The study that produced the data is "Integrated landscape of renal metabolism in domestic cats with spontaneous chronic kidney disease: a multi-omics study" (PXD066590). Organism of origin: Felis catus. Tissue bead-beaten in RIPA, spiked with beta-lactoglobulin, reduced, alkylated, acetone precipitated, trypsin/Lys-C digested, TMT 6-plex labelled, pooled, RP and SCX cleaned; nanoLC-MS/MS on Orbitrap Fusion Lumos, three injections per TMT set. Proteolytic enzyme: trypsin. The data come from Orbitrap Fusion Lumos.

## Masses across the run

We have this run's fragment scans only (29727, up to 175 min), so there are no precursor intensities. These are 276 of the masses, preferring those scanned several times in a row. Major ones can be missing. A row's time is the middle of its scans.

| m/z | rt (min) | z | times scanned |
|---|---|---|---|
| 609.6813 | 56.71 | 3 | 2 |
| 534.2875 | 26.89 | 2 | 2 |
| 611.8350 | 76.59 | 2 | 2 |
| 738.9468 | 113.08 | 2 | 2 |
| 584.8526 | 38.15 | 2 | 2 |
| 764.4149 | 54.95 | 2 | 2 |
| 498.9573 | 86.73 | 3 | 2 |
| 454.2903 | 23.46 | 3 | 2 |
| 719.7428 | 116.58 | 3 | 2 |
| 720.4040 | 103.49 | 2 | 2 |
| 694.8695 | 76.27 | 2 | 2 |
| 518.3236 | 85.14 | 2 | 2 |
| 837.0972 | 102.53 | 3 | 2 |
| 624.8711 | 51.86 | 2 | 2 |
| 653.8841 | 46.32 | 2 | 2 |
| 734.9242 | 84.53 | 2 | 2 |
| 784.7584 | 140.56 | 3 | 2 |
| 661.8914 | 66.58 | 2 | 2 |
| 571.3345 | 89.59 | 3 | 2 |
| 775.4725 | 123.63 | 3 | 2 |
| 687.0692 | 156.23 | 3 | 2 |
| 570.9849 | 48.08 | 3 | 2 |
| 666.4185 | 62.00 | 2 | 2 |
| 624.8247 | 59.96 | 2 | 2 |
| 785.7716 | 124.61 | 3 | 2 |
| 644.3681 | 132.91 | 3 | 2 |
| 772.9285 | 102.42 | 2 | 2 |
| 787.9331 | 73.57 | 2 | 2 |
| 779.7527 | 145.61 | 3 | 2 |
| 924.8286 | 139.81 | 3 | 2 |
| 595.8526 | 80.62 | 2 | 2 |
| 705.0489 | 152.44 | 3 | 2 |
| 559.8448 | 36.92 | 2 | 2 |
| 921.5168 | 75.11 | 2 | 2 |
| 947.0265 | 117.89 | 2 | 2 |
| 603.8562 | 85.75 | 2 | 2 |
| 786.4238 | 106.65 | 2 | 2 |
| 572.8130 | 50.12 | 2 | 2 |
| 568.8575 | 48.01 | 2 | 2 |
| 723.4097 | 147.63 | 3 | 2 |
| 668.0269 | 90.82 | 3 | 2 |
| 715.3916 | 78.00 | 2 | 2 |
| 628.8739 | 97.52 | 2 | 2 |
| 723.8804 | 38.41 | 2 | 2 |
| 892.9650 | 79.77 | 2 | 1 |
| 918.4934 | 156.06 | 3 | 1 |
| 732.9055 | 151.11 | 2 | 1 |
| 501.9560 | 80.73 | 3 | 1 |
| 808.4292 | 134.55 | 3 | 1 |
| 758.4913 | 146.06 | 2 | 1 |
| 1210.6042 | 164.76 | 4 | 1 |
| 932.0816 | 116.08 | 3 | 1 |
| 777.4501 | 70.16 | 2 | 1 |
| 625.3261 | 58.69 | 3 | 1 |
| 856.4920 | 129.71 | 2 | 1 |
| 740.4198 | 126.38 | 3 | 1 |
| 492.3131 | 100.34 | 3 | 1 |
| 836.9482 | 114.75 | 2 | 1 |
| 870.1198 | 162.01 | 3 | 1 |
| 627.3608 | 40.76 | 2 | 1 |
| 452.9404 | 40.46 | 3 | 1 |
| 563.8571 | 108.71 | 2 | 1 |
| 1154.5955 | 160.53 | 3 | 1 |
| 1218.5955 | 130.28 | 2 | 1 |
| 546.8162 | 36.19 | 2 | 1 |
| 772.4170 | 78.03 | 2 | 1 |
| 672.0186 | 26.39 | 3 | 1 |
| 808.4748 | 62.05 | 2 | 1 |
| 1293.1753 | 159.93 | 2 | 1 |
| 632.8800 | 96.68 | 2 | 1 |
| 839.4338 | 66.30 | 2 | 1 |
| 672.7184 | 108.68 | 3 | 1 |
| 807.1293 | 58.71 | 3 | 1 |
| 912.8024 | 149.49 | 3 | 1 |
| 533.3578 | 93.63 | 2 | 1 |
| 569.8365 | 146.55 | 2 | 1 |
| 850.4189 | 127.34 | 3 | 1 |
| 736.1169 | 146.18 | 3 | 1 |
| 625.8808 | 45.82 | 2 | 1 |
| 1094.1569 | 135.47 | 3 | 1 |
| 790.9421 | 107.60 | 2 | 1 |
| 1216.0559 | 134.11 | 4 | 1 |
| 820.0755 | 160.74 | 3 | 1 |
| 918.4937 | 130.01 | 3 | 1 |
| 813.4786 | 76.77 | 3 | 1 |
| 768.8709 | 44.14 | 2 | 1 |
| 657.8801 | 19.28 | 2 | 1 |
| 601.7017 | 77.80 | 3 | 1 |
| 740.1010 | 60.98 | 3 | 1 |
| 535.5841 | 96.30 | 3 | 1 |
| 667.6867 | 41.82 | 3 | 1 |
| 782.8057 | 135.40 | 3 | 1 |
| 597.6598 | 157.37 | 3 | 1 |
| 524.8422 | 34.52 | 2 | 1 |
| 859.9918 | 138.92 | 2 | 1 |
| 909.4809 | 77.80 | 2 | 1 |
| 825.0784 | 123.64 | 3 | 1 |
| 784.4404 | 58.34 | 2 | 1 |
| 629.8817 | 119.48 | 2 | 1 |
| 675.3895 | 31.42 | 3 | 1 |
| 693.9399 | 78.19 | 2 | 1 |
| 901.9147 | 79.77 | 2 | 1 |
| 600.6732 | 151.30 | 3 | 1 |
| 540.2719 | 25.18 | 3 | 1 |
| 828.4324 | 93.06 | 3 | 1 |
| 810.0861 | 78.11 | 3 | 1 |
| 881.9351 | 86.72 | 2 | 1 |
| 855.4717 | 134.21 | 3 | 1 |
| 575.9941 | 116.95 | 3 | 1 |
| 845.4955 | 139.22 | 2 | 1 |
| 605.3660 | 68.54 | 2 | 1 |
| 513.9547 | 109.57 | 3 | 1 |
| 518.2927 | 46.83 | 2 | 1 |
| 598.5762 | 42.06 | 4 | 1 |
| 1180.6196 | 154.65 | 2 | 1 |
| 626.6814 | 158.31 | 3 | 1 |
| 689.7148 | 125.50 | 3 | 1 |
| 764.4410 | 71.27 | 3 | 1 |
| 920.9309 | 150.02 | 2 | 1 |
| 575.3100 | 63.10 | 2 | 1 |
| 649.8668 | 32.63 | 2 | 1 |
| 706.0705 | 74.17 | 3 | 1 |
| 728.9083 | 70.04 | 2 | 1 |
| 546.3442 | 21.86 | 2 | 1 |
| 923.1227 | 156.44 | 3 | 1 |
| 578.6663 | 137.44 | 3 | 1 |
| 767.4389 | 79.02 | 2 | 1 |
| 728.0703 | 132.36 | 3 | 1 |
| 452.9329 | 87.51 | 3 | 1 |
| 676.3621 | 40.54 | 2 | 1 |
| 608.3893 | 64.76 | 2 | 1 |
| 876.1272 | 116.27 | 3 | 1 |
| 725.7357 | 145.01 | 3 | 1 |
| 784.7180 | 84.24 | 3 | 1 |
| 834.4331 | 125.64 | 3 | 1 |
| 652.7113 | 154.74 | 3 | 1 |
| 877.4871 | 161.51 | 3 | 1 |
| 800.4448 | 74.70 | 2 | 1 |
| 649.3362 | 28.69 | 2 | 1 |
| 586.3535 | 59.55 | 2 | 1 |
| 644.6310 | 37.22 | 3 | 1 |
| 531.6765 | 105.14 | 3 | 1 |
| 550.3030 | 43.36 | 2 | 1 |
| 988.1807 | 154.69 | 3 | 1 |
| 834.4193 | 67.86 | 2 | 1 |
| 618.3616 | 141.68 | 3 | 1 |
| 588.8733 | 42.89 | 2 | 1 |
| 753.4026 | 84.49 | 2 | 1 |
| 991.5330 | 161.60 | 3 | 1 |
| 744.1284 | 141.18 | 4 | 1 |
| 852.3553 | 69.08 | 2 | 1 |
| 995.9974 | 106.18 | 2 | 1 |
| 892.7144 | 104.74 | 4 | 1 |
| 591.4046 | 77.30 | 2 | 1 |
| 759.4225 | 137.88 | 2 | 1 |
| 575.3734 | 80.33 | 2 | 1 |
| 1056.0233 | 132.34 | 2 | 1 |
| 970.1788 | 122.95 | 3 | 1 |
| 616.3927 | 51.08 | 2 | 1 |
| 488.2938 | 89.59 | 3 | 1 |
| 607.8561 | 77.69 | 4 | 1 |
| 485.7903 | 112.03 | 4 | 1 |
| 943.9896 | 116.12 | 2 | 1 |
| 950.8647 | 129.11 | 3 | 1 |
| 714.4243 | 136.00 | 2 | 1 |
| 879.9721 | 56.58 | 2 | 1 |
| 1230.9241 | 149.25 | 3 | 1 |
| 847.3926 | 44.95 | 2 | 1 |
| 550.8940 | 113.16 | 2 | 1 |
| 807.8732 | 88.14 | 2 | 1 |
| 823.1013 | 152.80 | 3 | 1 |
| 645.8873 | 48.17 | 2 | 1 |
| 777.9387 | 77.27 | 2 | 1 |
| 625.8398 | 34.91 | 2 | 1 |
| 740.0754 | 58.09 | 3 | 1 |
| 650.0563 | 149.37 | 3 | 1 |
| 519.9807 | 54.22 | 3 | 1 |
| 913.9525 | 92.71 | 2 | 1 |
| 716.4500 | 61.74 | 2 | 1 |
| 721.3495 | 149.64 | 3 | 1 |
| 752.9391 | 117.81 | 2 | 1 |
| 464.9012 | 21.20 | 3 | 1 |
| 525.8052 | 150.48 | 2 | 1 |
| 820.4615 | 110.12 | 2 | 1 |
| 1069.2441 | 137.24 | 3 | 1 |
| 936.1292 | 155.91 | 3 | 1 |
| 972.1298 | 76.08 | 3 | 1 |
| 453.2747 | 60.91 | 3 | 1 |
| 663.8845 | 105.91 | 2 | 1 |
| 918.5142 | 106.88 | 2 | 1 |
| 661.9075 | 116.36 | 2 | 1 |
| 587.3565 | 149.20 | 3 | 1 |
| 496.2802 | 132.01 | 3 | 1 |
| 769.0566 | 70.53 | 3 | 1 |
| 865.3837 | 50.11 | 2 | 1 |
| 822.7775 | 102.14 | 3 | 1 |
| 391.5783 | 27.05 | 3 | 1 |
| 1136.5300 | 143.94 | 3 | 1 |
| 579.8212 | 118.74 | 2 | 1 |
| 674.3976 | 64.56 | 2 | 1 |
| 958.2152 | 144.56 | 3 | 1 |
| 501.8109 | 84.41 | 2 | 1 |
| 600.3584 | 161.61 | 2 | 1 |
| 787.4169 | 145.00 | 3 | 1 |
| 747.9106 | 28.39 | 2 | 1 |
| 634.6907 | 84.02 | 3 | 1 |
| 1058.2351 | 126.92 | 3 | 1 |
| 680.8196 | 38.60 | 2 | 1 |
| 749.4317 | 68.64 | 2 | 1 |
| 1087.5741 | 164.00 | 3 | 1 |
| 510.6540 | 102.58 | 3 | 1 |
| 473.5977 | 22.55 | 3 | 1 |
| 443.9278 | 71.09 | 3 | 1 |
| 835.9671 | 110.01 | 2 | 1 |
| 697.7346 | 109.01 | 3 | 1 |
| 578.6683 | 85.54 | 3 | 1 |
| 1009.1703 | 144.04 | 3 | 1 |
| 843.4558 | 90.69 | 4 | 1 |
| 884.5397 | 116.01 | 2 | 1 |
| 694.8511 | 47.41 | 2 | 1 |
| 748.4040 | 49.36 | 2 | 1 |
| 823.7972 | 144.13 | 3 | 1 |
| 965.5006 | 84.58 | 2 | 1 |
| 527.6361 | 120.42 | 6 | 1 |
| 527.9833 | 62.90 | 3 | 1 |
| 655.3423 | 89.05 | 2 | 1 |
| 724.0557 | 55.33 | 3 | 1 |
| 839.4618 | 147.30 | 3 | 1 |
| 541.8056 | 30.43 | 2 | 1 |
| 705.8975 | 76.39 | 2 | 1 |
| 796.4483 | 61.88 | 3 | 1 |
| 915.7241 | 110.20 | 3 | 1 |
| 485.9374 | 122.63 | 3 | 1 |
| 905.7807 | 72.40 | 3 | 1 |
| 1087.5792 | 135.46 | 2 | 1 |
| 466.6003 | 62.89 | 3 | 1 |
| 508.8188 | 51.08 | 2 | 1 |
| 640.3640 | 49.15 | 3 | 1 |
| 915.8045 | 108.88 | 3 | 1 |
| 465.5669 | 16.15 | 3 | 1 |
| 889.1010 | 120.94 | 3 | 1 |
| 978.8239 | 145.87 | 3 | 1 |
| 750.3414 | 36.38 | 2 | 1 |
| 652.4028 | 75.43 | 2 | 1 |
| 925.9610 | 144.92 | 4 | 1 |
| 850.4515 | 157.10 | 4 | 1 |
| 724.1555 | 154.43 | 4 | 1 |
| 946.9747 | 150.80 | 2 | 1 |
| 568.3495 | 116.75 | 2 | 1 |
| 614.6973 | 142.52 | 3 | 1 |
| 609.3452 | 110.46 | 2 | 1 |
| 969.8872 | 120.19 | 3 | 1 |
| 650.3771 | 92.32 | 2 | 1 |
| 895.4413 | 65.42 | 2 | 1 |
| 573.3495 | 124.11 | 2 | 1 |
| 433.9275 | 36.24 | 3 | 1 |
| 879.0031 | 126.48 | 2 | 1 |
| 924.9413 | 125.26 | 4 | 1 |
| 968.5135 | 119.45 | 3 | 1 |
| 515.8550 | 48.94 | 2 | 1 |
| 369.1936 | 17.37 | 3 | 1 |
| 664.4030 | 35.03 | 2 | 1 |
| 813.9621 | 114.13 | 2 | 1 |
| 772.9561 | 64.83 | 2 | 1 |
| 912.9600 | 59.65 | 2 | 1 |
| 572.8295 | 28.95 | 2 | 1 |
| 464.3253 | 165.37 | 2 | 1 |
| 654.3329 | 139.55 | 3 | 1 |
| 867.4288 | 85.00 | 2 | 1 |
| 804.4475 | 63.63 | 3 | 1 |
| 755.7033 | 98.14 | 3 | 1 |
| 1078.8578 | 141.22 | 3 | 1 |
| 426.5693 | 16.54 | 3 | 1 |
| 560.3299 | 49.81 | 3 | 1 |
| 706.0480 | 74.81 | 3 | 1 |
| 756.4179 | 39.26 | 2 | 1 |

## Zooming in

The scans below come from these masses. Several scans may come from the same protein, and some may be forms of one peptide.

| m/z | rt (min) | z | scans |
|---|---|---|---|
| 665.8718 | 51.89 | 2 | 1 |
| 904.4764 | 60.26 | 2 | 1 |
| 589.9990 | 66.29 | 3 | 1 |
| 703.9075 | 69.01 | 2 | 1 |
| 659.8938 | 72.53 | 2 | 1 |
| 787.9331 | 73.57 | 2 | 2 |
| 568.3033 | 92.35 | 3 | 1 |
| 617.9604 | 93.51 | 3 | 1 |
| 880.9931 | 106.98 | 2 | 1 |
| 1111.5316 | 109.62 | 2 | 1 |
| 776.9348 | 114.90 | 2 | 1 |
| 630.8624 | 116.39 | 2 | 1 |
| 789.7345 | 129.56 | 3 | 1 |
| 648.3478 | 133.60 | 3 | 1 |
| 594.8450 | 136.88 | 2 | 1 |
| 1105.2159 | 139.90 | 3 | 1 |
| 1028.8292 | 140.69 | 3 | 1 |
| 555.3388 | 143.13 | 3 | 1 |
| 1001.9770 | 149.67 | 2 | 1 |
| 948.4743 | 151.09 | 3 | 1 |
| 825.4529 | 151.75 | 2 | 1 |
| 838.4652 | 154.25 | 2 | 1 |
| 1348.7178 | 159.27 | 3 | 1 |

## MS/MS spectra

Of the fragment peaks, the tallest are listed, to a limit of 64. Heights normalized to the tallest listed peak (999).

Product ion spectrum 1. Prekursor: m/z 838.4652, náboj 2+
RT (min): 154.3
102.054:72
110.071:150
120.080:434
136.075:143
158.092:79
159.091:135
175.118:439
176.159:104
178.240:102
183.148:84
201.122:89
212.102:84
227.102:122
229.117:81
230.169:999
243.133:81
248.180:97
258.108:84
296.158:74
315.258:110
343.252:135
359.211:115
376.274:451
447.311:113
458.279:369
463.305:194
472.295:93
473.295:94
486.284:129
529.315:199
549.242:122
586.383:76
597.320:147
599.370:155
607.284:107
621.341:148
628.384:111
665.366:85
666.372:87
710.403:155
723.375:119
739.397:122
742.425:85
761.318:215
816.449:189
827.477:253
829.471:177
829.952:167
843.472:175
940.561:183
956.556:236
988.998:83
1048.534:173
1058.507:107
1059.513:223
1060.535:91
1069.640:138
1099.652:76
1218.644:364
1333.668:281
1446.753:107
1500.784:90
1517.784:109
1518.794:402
Match: (+229.16)-LDAVNTLLTMAER
Match probability: 99%
Could also be: -
Source protein: C2 domain-containing protein (MYOF, A0ABI7XJ63)
Ions assigned: 175.118 y(1), 607.284 y(5), 1048.534 y(9), 1218.644 y(11), 1333.668 y(12), 343.252 b(1), 458.279 b(2), 529.315 b(3), 628.384 b(4), 742.425 b(5), 843.472 b(6), 956.556 b(7), 1069.640 b(8), 158.092 y(1)-NH3, 315.258 a(1), 829.952 parent-NH3++, 102.054 Imm-E, 230.169 tag ion

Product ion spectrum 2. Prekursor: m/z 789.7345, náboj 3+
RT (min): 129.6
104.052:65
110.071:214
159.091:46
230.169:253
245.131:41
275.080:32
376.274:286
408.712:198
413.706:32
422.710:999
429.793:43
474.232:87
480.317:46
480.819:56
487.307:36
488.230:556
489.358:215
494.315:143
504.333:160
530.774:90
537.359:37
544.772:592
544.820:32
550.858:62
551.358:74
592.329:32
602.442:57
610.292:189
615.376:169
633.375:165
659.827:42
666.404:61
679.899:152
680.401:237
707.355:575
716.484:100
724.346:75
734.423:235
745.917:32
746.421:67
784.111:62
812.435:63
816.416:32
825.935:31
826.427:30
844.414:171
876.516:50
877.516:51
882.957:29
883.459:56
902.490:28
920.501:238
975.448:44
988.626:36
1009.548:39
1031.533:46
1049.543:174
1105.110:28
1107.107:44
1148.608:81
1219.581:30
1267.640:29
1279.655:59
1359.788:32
Match: (+229.16)-NFTDHMLMVEWTEQK(+229.16)
Match probability: 99%
Could also be: -
Source protein: Branched-chain-amino-acid aminotransferase (BCAT2, A0ABI8AA92)
Ions assigned: 376.274 y(1), 504.333 y(2), 633.375 y(3), 734.423 y(4), 920.501 y(5), 1049.543 y(6), 1148.608 y(7), 1279.655 y(8), 592.329 b(3), 707.355 b(4), 844.414 b(5), 422.710 b(5)++, 975.448 b(6), 488.230 b(6)++, 544.772 b(7)++, 1219.581 b(8), 610.292 b(8)++, 659.827 b(9)++, 724.346 b(10)++, 487.307 y(2)-NH3, 902.490 y(5)-H2O, 1031.533 y(6)-H2O, 413.706 b(5)-H2O++, 816.416 a(5), 245.131 internal-ML, 104.052 Imm-M, 110.071 Imm-H, 159.091 Imm-W, 230.169 tag ion

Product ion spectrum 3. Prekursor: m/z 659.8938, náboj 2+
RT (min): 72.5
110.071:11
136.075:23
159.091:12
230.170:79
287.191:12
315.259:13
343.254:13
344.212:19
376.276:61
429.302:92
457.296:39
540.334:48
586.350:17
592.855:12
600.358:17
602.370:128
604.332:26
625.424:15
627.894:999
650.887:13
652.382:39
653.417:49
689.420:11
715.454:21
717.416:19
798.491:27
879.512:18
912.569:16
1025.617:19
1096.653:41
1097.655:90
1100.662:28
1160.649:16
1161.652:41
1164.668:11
Match: (+229.16)-GGIM(+15.99)LPEK(+229.16)
Match probability: 99%
Could also be: -
Source protein: 10 kDa heat shock protein, mitochondrial (A0ABI7YC17)
Ions assigned: 376.276 y(1), 602.370 y(3), 715.454 y(4), 287.191 b(1), 344.212 b(2), 457.296 b(3), 604.332 b(4), 717.416 b(5), 798.491 y(5)-CH4SO, 540.334 b(4)-CH4SO, 653.417 b(5)-CH4SO, 879.512 b(7)-CH4SO, 429.302 a(3), 689.420 a(5), 627.894 parent-CH4SO++, 650.887 parent-H2O++, 230.170 tag ion

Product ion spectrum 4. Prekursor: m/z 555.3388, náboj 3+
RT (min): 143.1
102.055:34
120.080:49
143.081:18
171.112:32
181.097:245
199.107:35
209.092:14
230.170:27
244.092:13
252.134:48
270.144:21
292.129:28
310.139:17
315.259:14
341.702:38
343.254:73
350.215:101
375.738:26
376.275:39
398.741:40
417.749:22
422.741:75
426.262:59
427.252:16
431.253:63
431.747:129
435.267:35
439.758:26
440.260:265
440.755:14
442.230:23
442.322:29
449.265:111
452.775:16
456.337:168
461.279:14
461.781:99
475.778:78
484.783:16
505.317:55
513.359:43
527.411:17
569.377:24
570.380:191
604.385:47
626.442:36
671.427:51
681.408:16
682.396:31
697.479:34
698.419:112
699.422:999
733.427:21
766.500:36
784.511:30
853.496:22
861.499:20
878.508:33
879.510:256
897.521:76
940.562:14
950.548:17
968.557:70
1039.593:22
Match: (+229.16)-VLALASFEVEK(+229.16)
Match probability: 90%
Could also be: -
Source protein: Beta-catenin-interacting ICAT domain-containing protein (LZIC, A0ABI8A655)
Ions assigned: 376.275 y(1), 505.317 y(2), 604.385 y(3), 733.427 y(4), 440.755 y(5)++, 442.322 b(2), 513.359 b(3), 626.442 b(4), 697.479 b(5), 784.511 b(6), 431.747 y(5)-H2O++, 766.500 b(6)-H2O, 102.055 Imm-E, 120.080 Imm-F, 230.170 tag ion

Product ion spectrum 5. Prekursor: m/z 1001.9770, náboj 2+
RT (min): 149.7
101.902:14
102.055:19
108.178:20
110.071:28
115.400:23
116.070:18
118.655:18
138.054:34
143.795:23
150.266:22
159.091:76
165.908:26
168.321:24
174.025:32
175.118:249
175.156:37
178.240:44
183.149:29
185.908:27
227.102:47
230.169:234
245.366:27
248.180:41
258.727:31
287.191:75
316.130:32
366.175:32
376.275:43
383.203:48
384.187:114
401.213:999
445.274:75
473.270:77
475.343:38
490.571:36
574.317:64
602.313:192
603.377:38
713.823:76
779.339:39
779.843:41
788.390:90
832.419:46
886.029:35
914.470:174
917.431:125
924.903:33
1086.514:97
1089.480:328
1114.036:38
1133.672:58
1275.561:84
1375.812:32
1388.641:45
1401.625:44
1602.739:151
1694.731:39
Match: (+229.16)-GWEWEGDWIVDPER
Match probability: 99%
Could also be: -
Source protein: C2 domain-containing protein (MYOF, A0ABI7XJ63)
Ions assigned: 175.118 y(1), 401.213 y(3), 914.470 y(7), 1086.514 y(9), 287.191 b(1), 473.270 b(2), 602.313 b(3), 788.390 b(4), 917.431 b(5), 1089.480 b(7), 1275.561 b(8), 1388.641 b(9), 1602.739 b(11), 383.203 y(3)-H2O, 384.187 y(3)-NH3, 445.274 a(2), 574.317 a(3), 227.102 internal-PE, 316.130 internal-WE, 102.055 Imm-E, 159.091 Imm-W, 230.169 tag ion

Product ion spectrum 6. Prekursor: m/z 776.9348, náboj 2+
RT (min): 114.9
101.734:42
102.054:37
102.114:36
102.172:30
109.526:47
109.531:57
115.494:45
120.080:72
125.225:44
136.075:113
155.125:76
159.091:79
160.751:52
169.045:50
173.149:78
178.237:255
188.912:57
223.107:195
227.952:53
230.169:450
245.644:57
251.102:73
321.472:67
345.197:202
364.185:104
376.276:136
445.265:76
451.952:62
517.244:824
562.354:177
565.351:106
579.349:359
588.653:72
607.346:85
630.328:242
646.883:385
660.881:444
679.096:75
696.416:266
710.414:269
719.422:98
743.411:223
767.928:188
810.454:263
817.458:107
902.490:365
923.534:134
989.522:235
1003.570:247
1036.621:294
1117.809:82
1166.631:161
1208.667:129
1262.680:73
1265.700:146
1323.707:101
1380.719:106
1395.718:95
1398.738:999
Match: (+229.16)-DGDILGK(+229.16)YVD
Match probability: 99%
Could also be: -
Source protein: 10 kDa heat shock protein, mitochondrial (A0ABI7YC17)
Ions assigned: 810.454 y(5), 923.534 y(6), 1036.621 y(7), 1208.667 y(9), 345.197 b(1), 517.244 b(3), 630.328 b(4), 743.411 b(5), 579.349 b(7)++, 660.881 b(8)++, 710.414 b(9)++, 767.928 parent-H2O++, 136.075 Imm-Y, 230.169 tag ion

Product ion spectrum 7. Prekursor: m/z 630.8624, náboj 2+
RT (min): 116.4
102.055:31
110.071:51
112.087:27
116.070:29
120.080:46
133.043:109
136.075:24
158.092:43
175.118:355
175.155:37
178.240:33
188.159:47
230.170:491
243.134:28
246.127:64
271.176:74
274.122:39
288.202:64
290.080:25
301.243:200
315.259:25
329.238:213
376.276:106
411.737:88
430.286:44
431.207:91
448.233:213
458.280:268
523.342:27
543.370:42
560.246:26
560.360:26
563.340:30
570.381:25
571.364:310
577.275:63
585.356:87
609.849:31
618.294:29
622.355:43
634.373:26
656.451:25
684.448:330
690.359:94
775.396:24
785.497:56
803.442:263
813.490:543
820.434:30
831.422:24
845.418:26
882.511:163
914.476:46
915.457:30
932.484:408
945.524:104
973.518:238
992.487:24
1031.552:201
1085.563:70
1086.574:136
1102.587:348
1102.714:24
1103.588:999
Match: (+229.16)-VELLEC(+57.02)IR
Match probability: 99%
Could also be: -
Source protein: Branched-chain-amino-acid aminotransferase (BCAT2, A0ABI8AA92)
Ions assigned: 175.118 y(1), 288.202 y(2), 448.233 y(3), 577.275 y(4), 690.359 y(5), 803.442 y(6), 932.484 y(7), 329.238 b(1), 458.280 b(2), 571.364 b(3), 684.448 b(4), 813.490 b(5), 973.518 b(6), 158.092 y(1)-NH3, 271.176 y(2)-NH3, 431.207 y(3)-NH3, 560.246 y(4)-NH3, 914.476 y(7)-H2O, 915.457 y(7)-NH3, 301.243 a(1), 430.286 a(2), 543.370 a(3), 656.451 a(4), 785.497 a(5), 945.524 a(6), 243.134 internal-EL, 246.127 internal-C(+57.02)I-CO, 274.122 internal-C(+57.02)I, 290.080 internal-EC(+57.02), 102.055 Imm-E, 112.087 Imm-R-NH3, 133.043 Imm-C(cam), 230.170 tag ion

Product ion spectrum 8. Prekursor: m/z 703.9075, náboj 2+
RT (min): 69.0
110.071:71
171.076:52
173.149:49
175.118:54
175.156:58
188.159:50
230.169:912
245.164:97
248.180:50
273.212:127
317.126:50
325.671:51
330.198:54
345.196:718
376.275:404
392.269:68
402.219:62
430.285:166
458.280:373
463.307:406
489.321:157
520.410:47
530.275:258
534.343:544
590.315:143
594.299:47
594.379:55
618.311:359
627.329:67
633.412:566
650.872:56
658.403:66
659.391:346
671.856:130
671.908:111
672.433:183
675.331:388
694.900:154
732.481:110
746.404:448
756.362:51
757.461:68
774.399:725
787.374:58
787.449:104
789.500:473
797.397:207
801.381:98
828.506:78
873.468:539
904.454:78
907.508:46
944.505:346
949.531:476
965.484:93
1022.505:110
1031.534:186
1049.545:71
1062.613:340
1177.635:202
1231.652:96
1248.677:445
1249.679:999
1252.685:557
Match: (+229.16)-DLC(+57.02)GVVASK(+229.16)
Match probability: 99%
Could also be: -
Source protein: Ribonuclease inhibitor (RNH1, A0ABI7W5Q9)
Ions assigned: 376.275 y(1), 463.307 y(2), 534.343 y(3), 633.412 y(4), 732.481 y(5), 789.500 y(6), 949.531 y(7), 1062.613 y(8), 345.196 b(1), 458.280 b(2), 618.311 b(3), 675.331 b(4), 774.399 b(5), 873.468 b(6), 944.505 b(7), 1031.534 b(8), 430.285 a(2), 590.315 a(3), 746.404 a(5), 694.900 parent-H2O++, 317.126 internal-C(+57.02)GV, 230.169 tag ion

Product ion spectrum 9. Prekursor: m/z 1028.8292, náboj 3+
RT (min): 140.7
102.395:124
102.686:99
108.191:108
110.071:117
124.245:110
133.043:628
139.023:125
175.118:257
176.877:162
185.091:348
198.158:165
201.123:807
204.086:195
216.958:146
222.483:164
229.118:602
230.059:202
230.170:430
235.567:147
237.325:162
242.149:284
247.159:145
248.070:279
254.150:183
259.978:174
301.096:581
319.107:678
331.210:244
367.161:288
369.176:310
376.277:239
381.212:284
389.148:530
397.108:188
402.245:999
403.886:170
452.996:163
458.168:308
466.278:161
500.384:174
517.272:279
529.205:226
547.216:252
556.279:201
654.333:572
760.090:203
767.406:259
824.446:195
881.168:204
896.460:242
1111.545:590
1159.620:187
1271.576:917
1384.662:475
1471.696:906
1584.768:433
Match: DIC(+57.02)SALQANPSLTELSLC(+57.02)TNELHDAGVR
Match probability: 99%
Could also be: -
Source protein: Ribonuclease inhibitor (RNH1, A0ABI7W5Q9)
Ions assigned: 175.118 y(1), 331.210 y(3), 402.245 y(4), 517.272 y(5), 654.333 y(6), 767.406 y(7), 896.460 y(8), 1111.545 y(10), 556.279 y(10)++, 1271.576 y(11), 1384.662 y(12), 1471.696 y(13), 1584.768 y(14), 229.118 b(2), 389.148 b(3), 547.216 b(5), 458.168 b(4)-H2O, 529.205 b(5)-H2O, 201.123 a(2), 185.091 internal-PS, 230.059 internal-C(+57.02)S-H2O, 242.149 internal-LQ, 248.070 internal-C(+57.02)S, 301.096 internal-C(+57.02)SA-H2O, 319.107 internal-C(+57.02)SA, 110.071 Imm-H, 133.043 Imm-C(cam)

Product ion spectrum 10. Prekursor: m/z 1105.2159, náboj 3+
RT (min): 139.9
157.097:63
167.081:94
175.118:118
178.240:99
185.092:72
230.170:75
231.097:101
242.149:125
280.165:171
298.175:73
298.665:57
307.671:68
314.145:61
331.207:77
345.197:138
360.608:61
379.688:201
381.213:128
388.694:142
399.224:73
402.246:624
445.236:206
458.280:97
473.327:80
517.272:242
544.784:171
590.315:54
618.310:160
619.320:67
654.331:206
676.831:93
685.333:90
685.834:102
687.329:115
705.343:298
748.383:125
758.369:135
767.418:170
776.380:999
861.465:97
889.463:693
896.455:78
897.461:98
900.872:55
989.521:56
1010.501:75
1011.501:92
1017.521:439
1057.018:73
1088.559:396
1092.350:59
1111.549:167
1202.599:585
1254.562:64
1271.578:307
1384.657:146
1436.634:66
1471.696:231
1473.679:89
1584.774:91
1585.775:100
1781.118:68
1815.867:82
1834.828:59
Compared with scan 9, this peptide measures about 229.16 Da heavier. Shared peaks include that scan's y(6), y(7), y(8), y(10), y(11), y(12), y(13) and y(14). Moved by the same mass: scan 9's b(2) to 458.280, b(3) to 618.310, b(5) to 776.380.
Match: (+229.16)-DIC(+57.02)SALQANPSLTELSLC(+57.02)TNELHDAGVR
Match probability: 99%
Could also be: -
Source protein: Ribonuclease inhibitor (RNH1, A0ABI7W5Q9)
Ions assigned: 175.118 y(1), 331.207 y(3), 402.246 y(4), 517.272 y(5), 654.331 y(6), 767.418 y(7), 896.455 y(8), 1010.501 y(9), 1111.549 y(10), 1271.578 y(11), 1384.657 y(12), 1471.696 y(13), 1584.774 y(14), 345.197 b(1), 458.280 b(2), 618.310 b(3), 705.343 b(4), 776.380 b(5), 889.463 b(6), 1017.521 b(7), 1088.559 b(8), 1202.599 b(9), 1254.562 y(11)-NH3, 687.329 b(4)-H2O, 758.369 b(5)-H2O, 590.315 a(3), 748.383 a(5), 861.465 a(6), 989.521 a(7), 157.097 internal-GV, 167.081 internal-PS-H2O, 185.092 internal-PS, 231.097 internal-TE, 242.149 internal-LQ, 280.165 internal-PSL-H2O, 298.175 internal-PSL, 314.145 internal-QAN, 399.224 internal-PSLT, 230.170 tag ion, 1011.501 y(9) M+1, 1585.775 y(14) M+1

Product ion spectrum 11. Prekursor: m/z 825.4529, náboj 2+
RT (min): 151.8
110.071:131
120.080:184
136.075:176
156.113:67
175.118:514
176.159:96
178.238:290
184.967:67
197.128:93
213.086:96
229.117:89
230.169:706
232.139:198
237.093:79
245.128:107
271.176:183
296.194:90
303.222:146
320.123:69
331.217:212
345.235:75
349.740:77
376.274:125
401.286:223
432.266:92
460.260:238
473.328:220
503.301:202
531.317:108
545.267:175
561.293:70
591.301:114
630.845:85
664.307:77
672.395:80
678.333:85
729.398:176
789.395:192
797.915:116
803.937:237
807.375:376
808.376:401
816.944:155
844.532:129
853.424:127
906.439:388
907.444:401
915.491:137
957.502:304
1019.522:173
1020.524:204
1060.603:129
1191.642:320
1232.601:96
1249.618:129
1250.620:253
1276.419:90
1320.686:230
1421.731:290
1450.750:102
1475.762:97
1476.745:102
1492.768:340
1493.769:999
Match: (+229.16)-TEMSEVLTEILR
Match probability: 99%
Could also be: -
Source protein: Mitochondrial import inner membrane translocase subunit TIM44 (TIMM44, A0ABI8AM27)
Ions assigned: 175.118 y(1), 401.286 y(3), 331.217 b(1), 460.260 b(2), 591.301 b(3), 678.333 b(4), 807.375 b(5), 906.439 b(6), 1019.522 b(7), 1249.618 b(9), 271.176 y(2)-NH3, 303.222 a(1), 432.266 a(2), 816.944 parent-NH3++, 230.169 tag ion, 907.444 b(6) M+1, 1020.524 b(7) M+1

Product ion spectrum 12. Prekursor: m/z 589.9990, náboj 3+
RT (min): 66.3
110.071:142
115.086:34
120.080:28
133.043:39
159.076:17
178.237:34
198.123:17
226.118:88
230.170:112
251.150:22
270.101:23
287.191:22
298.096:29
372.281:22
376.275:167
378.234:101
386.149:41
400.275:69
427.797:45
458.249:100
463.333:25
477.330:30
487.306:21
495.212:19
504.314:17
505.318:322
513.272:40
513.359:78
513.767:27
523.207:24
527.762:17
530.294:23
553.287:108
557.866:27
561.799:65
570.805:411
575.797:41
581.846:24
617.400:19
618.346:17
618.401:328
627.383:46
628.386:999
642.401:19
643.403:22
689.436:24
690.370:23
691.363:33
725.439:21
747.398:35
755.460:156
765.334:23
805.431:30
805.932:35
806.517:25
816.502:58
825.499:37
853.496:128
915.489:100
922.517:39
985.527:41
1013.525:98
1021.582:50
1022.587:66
Match: (+229.16)-GLLDPQC(+57.02)HLEK(+229.16)
Match probability: 99%
Could also be: -
Source protein: Ribonuclease inhibitor (RNH1, A0ABI7W5Q9)
Ions assigned: 376.275 y(1), 505.318 y(2), 618.401 y(3), 755.460 y(4), 378.234 y(4)++, 915.489 y(5), 458.249 y(5)++, 570.805 y(7)++, 287.191 b(1), 400.275 b(2), 513.359 b(3), 628.386 b(4), 725.439 b(5), 853.496 b(6), 1013.525 b(7), 575.797 b(8)++, 487.306 y(2)-H2O, 513.272 y(6)-H2O++, 513.767 y(6)-NH3++, 561.799 y(7)-H2O++, 372.281 a(2), 825.499 a(6), 985.527 a(7), 198.123 internal-PQ-CO, 226.118 internal-PQ, 251.150 internal-HL, 270.101 internal-C(+57.02)H-CO, 298.096 internal-C(+57.02)H, 386.149 internal-PQC(+57.02), 523.207 internal-PQC(+57.02)H, 765.334 internal-PQC(+57.02)HLE, 110.071 Imm-H, 133.043 Imm-C(cam), 230.170 tag ion

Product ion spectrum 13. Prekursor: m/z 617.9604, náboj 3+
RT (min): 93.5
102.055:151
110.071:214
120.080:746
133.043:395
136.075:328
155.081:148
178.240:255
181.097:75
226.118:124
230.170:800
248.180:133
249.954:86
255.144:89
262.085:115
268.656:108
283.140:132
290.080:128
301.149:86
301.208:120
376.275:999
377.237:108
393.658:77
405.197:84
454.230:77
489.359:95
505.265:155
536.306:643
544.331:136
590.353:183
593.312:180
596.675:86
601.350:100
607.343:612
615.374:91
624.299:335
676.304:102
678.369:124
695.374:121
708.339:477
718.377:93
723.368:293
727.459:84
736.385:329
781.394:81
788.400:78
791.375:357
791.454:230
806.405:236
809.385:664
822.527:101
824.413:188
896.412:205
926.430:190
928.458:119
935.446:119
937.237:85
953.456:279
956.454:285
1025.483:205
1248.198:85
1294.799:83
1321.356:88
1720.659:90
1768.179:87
Match: (+229.16)-FTDDTFC(+57.02)EAC(+57.02)K(+229.16)
Match probability: 99%
Could also be: -
Source protein: small monomeric GTPase (RAB12, A0ABI7WED7)
Ions assigned: 376.275 y(1), 536.306 y(2), 268.656 y(2)++, 607.343 y(3), 736.385 y(4), 896.412 y(5), 377.237 b(1), 593.312 b(3), 708.339 b(4), 809.385 b(5), 956.454 b(6), 718.377 y(4)-H2O, 791.375 b(5)-H2O, 781.394 a(5), 928.458 a(6), 926.430 parent++, 262.085 internal-C(+57.02)E-CO, 290.080 internal-C(+57.02)E, 102.055 Imm-E, 120.080 Imm-F, 133.043 Imm-C(cam), 230.170 tag ion

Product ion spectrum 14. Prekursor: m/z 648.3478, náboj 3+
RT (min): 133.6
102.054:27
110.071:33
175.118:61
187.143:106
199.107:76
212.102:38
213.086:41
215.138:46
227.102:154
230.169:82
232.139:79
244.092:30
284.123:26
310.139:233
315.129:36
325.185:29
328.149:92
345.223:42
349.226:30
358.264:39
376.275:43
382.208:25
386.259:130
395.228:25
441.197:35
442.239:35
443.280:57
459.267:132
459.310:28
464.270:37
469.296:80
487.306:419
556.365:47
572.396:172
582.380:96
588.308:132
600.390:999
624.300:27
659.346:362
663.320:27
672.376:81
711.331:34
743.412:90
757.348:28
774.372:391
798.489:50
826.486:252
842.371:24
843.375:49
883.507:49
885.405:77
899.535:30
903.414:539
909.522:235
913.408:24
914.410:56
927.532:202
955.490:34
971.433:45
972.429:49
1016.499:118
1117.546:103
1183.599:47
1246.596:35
Match: (+229.16)-GVTLPETIEDAENLGR
Match probability: 99%
Could also be: -
Source protein: Major facilitator superfamily (MFS) profile domain-containing protein (SLC22A1, A0ABI7ZIQ9)
Ions assigned: 175.118 y(1), 232.139 y(2), 345.223 y(3), 459.267 y(4), 588.308 y(5), 659.346 y(6), 774.372 y(7), 903.414 y(8), 1016.499 y(9), 1117.546 y(10), 1246.596 y(11), 386.259 b(2), 487.306 b(3), 600.390 b(4), 826.486 b(6), 927.532 b(7), 442.239 y(4)-NH3, 757.348 y(7)-NH3, 885.405 y(8)-H2O, 663.320 y(12)-H2O++, 469.296 b(3)-H2O, 582.380 b(4)-H2O, 909.522 b(7)-H2O, 358.264 a(2), 459.310 a(3), 572.396 a(4), 798.489 a(6), 899.535 a(7), 187.143 internal-TL-CO, 199.107 internal-PE-CO, 215.138 internal-TL, 227.102 internal-PE, 244.092 internal-EN, 310.139 internal-PET-H2O, 315.129 internal-AEN, 328.149 internal-PET, 102.054 Imm-E, 230.169 tag ion

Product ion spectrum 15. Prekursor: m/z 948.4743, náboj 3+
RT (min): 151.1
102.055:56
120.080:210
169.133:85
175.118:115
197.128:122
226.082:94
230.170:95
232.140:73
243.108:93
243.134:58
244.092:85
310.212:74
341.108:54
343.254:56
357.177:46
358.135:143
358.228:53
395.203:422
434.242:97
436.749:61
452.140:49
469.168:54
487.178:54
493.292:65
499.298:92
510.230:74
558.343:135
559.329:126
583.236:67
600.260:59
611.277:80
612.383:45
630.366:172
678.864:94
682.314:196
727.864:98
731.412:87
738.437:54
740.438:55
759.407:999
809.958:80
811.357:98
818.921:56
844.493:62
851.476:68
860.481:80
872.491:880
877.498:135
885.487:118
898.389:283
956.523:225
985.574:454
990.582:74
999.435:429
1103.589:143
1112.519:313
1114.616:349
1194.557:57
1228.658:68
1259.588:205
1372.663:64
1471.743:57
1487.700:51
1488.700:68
Match: (+229.16)-LSEAEILENQDLFLTSEATDYGR
Match probability: 99%
Could also be: -
Source protein: EF-hand domain-containing protein (RCN2, A0ABI7YAS5)
Ions assigned: 175.118 y(1), 232.140 y(2), 395.203 y(3), 510.230 y(4), 611.277 y(5), 682.314 y(6), 811.357 y(7), 898.389 y(8), 999.435 y(9), 1112.519 y(10), 1259.588 y(11), 1372.663 y(12), 1487.700 y(13), 343.254 b(1), 559.329 b(3), 630.366 b(4), 759.407 b(5), 872.491 b(6), 985.574 b(7), 1114.616 b(8), 1228.658 b(9), 1471.743 b(11), 731.412 a(5), 844.493 a(6), 226.082 internal-EN-H2O, 243.108 internal-NQ, 243.134 internal-EI, 244.092 internal-EN, 357.177 internal-LEN, 358.135 internal-NQD, 487.178 internal-ENQD, 102.055 Imm-E, 120.080 Imm-F, 230.170 tag ion, 1488.700 y(13) M+1

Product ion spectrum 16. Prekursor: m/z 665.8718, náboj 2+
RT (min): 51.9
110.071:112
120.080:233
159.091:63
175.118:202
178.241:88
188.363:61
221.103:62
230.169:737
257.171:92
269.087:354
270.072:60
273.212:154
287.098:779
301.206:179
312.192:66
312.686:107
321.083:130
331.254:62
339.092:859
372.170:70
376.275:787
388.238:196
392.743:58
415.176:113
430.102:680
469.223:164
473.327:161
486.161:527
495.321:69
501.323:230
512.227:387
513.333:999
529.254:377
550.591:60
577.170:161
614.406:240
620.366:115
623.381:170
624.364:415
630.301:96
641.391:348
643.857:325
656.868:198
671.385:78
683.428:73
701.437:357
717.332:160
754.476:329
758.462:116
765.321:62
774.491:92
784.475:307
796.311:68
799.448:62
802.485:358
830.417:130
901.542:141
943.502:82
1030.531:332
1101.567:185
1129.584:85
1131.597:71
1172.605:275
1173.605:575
Match: (+229.16)-ASLLSTPPC(+57.02)R
Match probability: 99%
Could also be: -
Source protein: C2 domain-containing protein (MYOF, A0ABI7XJ63)
Ions assigned: 175.118 y(1), 529.254 y(4), 630.301 y(5), 717.332 y(6), 830.417 y(7), 943.502 y(8), 1030.531 y(9), 301.206 b(1), 388.238 b(2), 501.323 b(3), 614.406 b(4), 701.437 b(5), 802.485 b(6), 415.176 y(3)-NH3, 512.227 y(4)-NH3, 683.428 b(5)-H2O, 784.475 b(6)-H2O, 273.212 a(1), 473.327 a(3), 774.491 a(6), 656.868 parent-H2O++, 230.169 tag ion

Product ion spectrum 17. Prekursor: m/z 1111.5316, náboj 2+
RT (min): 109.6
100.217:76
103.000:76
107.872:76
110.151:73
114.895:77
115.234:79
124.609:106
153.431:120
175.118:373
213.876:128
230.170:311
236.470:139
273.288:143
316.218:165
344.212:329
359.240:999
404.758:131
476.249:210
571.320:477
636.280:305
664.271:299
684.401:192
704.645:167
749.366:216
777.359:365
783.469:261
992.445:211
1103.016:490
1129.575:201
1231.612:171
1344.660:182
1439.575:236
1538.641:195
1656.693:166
Match: (+229.16)-NC(+57.02)C(+57.02)LTNTGC(+57.02)EVLPDALR
Match probability: 99%
Could also be: -
Source protein: Ribonuclease inhibitor (RNH1, A0ABI7W5Q9)
Ions assigned: 175.118 y(1), 359.240 y(3), 571.320 y(5), 684.401 y(6), 783.469 y(7), 1129.575 y(10), 1344.660 y(12), 344.212 b(1), 664.271 b(3), 777.359 b(4), 992.445 b(6), 1439.575 b(10), 1538.641 b(11), 316.218 a(1), 476.249 a(2), 636.280 a(3), 749.366 a(4), 1103.016 parent-NH3++, 230.170 tag ion

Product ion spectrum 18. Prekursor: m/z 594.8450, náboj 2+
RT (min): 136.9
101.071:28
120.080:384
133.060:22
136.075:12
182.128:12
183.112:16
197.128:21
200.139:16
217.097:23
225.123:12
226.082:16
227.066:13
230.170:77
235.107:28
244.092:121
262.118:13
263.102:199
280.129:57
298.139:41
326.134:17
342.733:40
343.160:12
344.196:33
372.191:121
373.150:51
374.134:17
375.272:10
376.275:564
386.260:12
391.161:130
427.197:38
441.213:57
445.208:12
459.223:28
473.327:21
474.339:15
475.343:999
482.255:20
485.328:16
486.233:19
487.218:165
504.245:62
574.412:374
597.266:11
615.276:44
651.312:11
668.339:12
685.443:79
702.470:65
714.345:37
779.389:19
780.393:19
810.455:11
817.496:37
Match: unassigned

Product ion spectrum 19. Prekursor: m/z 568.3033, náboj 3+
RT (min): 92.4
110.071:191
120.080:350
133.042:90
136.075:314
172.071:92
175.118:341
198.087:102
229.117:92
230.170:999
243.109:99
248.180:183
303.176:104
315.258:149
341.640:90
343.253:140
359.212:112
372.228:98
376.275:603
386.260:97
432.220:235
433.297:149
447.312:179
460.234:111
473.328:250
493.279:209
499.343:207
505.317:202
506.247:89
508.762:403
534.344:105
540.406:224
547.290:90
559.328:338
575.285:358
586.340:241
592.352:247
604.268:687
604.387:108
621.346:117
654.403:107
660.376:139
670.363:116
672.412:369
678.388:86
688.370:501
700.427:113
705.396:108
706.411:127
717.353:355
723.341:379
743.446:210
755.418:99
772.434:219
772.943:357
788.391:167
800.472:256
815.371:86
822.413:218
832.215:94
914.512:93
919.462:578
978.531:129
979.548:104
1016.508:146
Match: (+229.16)-ELSLAGNALGDEGAR isolated at M+1
Match probability: 99%
Could also be: -
Source protein: Ribonuclease inhibitor (RNH1, A0ABI7W5Q9)
Ions assigned: 175.118 y(1), 303.176 y(3), 432.220 y(4), 604.268 y(6), 717.353 y(7), 788.391 y(8), 359.212 b(1), 559.328 b(3), 672.412 b(4), 743.446 b(5), 800.472 b(6), 914.512 b(7), 654.403 b(4)-H2O, 243.109 internal-AGN, 230.170 tag ion

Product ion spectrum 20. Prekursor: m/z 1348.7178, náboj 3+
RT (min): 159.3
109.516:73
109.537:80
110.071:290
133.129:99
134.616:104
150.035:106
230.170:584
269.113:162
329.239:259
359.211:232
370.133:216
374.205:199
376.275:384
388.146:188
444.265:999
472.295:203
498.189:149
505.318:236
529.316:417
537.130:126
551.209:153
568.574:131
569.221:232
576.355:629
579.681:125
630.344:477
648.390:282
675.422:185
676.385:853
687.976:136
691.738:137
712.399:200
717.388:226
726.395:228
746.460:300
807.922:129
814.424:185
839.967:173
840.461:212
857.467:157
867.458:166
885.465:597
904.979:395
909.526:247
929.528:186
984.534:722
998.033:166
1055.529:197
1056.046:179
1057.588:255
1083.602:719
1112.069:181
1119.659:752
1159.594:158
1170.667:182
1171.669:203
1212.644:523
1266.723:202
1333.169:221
Match: no peptide assigned

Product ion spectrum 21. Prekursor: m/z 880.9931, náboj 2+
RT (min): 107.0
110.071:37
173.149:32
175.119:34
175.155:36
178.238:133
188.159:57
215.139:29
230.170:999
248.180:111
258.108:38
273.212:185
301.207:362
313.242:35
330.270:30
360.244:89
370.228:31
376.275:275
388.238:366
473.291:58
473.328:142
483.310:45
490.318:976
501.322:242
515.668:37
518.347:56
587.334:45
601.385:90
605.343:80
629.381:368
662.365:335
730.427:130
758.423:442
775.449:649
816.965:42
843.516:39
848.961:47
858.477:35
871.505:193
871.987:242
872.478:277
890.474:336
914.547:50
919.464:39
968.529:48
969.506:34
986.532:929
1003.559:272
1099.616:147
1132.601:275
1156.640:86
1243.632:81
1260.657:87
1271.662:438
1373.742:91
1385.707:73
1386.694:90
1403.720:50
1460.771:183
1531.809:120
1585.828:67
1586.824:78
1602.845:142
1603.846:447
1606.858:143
Match: (+229.16)-ASLQELDLGDNK(+229.16)
Match probability: 99%
Could also be: -
Source protein: Ribonuclease inhibitor (RNH1, A0ABI7W5Q9)
Ions assigned: 376.275 y(1), 490.318 y(2), 605.343 y(3), 662.365 y(4), 775.449 y(5), 890.474 y(6), 1003.559 y(7), 1132.601 y(8), 1260.657 y(9), 1373.742 y(10), 1460.771 y(11), 301.207 b(1), 388.238 b(2), 501.322 b(3), 629.381 b(4), 758.423 b(5), 871.505 b(6), 986.532 b(7), 1099.616 b(8), 1156.640 b(9), 1271.662 b(10), 1385.707 b(11), 473.291 y(2)-NH3, 587.334 y(3)-H2O, 1243.632 y(9)-NH3, 370.228 b(2)-H2O, 483.310 b(3)-H2O, 968.529 b(7)-H2O, 969.506 b(7)-NH3, 273.212 a(1), 360.244 a(2), 473.328 a(3), 601.385 a(4), 730.427 a(5), 843.516 a(6), 871.987 parent-H2O++, 872.478 parent-NH3++, 258.108 internal-QE, 230.170 tag ion

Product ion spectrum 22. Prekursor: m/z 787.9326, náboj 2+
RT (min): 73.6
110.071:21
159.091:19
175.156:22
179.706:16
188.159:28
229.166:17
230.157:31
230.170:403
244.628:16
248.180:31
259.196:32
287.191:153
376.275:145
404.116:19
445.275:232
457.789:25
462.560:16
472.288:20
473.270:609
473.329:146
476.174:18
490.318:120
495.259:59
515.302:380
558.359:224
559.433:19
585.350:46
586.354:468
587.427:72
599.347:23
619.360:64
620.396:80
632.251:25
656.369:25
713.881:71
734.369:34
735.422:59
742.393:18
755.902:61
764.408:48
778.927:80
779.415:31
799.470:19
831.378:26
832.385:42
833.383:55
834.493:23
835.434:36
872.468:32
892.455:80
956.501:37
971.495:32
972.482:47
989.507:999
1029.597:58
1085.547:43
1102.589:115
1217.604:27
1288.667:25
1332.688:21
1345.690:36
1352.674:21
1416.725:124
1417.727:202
Match: (+229.16)-GWIPGSEENK(+229.16)
Match probability: 99%
Could also be: -
Source protein: C2 domain-containing protein (MYOF, A0ABI7XJ63)
Ions assigned: 376.275 y(1), 490.318 y(2), 619.360 y(3), 835.434 y(5), 892.455 y(6), 989.507 y(7), 495.259 y(7)++, 1102.589 y(8), 1288.667 y(9), 287.191 b(1), 473.270 b(2), 586.354 b(3), 956.501 b(7), 1085.547 b(8), 971.495 y(7)-H2O, 972.482 y(7)-NH3, 259.196 a(1), 445.275 a(2), 558.359 a(3), 778.927 parent-H2O++, 779.415 parent-NH3++, 159.091 Imm-W, 230.170 tag ion

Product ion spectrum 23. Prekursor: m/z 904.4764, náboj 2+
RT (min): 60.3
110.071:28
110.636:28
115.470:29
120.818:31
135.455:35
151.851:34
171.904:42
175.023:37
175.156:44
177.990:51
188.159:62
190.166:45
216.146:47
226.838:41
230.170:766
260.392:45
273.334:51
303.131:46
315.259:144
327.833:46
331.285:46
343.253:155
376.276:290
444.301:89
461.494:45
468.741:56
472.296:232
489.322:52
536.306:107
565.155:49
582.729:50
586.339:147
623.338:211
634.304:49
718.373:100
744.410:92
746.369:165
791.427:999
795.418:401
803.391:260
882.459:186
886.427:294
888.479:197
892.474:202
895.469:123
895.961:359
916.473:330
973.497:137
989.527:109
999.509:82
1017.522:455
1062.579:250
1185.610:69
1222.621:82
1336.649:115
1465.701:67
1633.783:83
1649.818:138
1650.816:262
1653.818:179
Match: (+229.16)-LENC(+57.02)GLTPASC(+57.02)K(+229.16)
Match probability: 99%
Could also be: -
Source protein: Ribonuclease inhibitor (RNH1, A0ABI7W5Q9)
Ions assigned: 376.276 y(1), 536.306 y(2), 623.338 y(3), 791.427 y(5), 892.474 y(6), 1062.579 y(8), 1222.621 y(9), 1336.649 y(10), 1465.701 y(11), 343.253 b(1), 472.296 b(2), 586.339 b(3), 746.369 b(4), 803.391 b(5), 916.473 b(6), 1017.522 b(7), 1185.610 b(9), 999.509 b(7)-H2O, 315.259 a(1), 444.301 a(2), 718.373 a(4), 888.479 a(6), 989.527 a(7), 895.469 parent-H2O++, 895.961 parent-NH3++, 230.170 tag ion

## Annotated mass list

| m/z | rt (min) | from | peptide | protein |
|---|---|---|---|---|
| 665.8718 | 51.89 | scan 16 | (+229.16)-ASLLSTPPC(+57.02)R | MYOF |
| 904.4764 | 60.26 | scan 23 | (+229.16)-LENC(+57.02)GLTPASC(+57.02)K(+229.16) | RNH1 |
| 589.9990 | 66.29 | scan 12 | (+229.16)-GLLDPQC(+57.02)HLEK(+229.16) | RNH1 |
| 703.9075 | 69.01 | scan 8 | (+229.16)-DLC(+57.02)GVVASK(+229.16) | RNH1 |
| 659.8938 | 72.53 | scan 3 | (+229.16)-GGIM(+15.99)LPEK(+229.16) | 10 kDa heat shock protein, mitochondrial (A0ABI7YC17) |
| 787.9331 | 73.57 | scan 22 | (+229.16)-GWIPGSEENK(+229.16) | MYOF |
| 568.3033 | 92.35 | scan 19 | (+229.16)-ELSLAGNALGDEGAR isolated at M+1 | RNH1 |
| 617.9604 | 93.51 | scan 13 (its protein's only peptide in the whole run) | (+229.16)-FTDDTFC(+57.02)EAC(+57.02)K(+229.16) | RAB12 (rests on one peptide) |
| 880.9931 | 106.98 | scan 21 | (+229.16)-ASLQELDLGDNK(+229.16) | RNH1 |
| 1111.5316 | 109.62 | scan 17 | (+229.16)-NC(+57.02)C(+57.02)LTNTGC(+57.02)EVLPDALR | RNH1 |
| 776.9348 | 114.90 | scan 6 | (+229.16)-DGDILGK(+229.16)YVD | 10 kDa heat shock protein, mitochondrial (A0ABI7YC17) |
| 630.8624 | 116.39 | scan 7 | (+229.16)-VELLEC(+57.02)IR | BCAT2 |
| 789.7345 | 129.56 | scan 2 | (+229.16)-NFTDHMLMVEWTEQK(+229.16) | BCAT2 |
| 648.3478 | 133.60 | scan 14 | (+229.16)-GVTLPETIEDAENLGR | SLC22A1 |
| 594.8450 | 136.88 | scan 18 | not assigned | - |
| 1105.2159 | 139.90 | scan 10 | (+229.16)-DIC(+57.02)SALQANPSLTELSLC(+57.02)TNELHDAGVR | RNH1 |
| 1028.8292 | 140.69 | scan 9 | DIC(+57.02)SALQANPSLTELSLC(+57.02)TNELHDAGVR | RNH1 |
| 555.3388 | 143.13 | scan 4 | (+229.16)-VLALASFEVEK(+229.16) | LZIC |
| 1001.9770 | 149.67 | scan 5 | (+229.16)-GWEWEGDWIVDPER | MYOF |
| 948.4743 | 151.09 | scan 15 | (+229.16)-LSEAEILENQDLFLTSEATDYGR | RCN2 |
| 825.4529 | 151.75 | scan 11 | (+229.16)-TEMSEVLTEILR | TIMM44 |
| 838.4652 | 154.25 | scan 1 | (+229.16)-LDAVNTLLTMAER | MYOF |
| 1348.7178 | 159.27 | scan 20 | not assigned | - |

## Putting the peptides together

- Scans 1, 5, 16 and 22: 4 peptides of C2 domain-containing protein (MYOF, A0ABI7XJ63). These scans cover residues 654-666, 904-917, 1417-1426 and 1838-1847 of its 2080 residues.
- Scans 2 and 7: 2 peptides of Branched-chain-amino-acid aminotransferase (BCAT2, A0ABI8AA92). These scans cover residues 79-93 and 162-169 of its 412 residues.
- Scans 3 and 6: 2 peptides of 10 kDa heat shock protein, mitochondrial (A0ABI7YC17). These scans cover residues 160-167 and 224-233 of its 233 residues.
- Scans 8, 9, 10, 12, 17, 19, 21 and 23: 7 peptides of Ribonuclease inhibitor (RNH1, A0ABI7W5Q9). These scans cover residues 85-112, 132-148, 174-184, 244-276 and 326-340 of its 499 residues.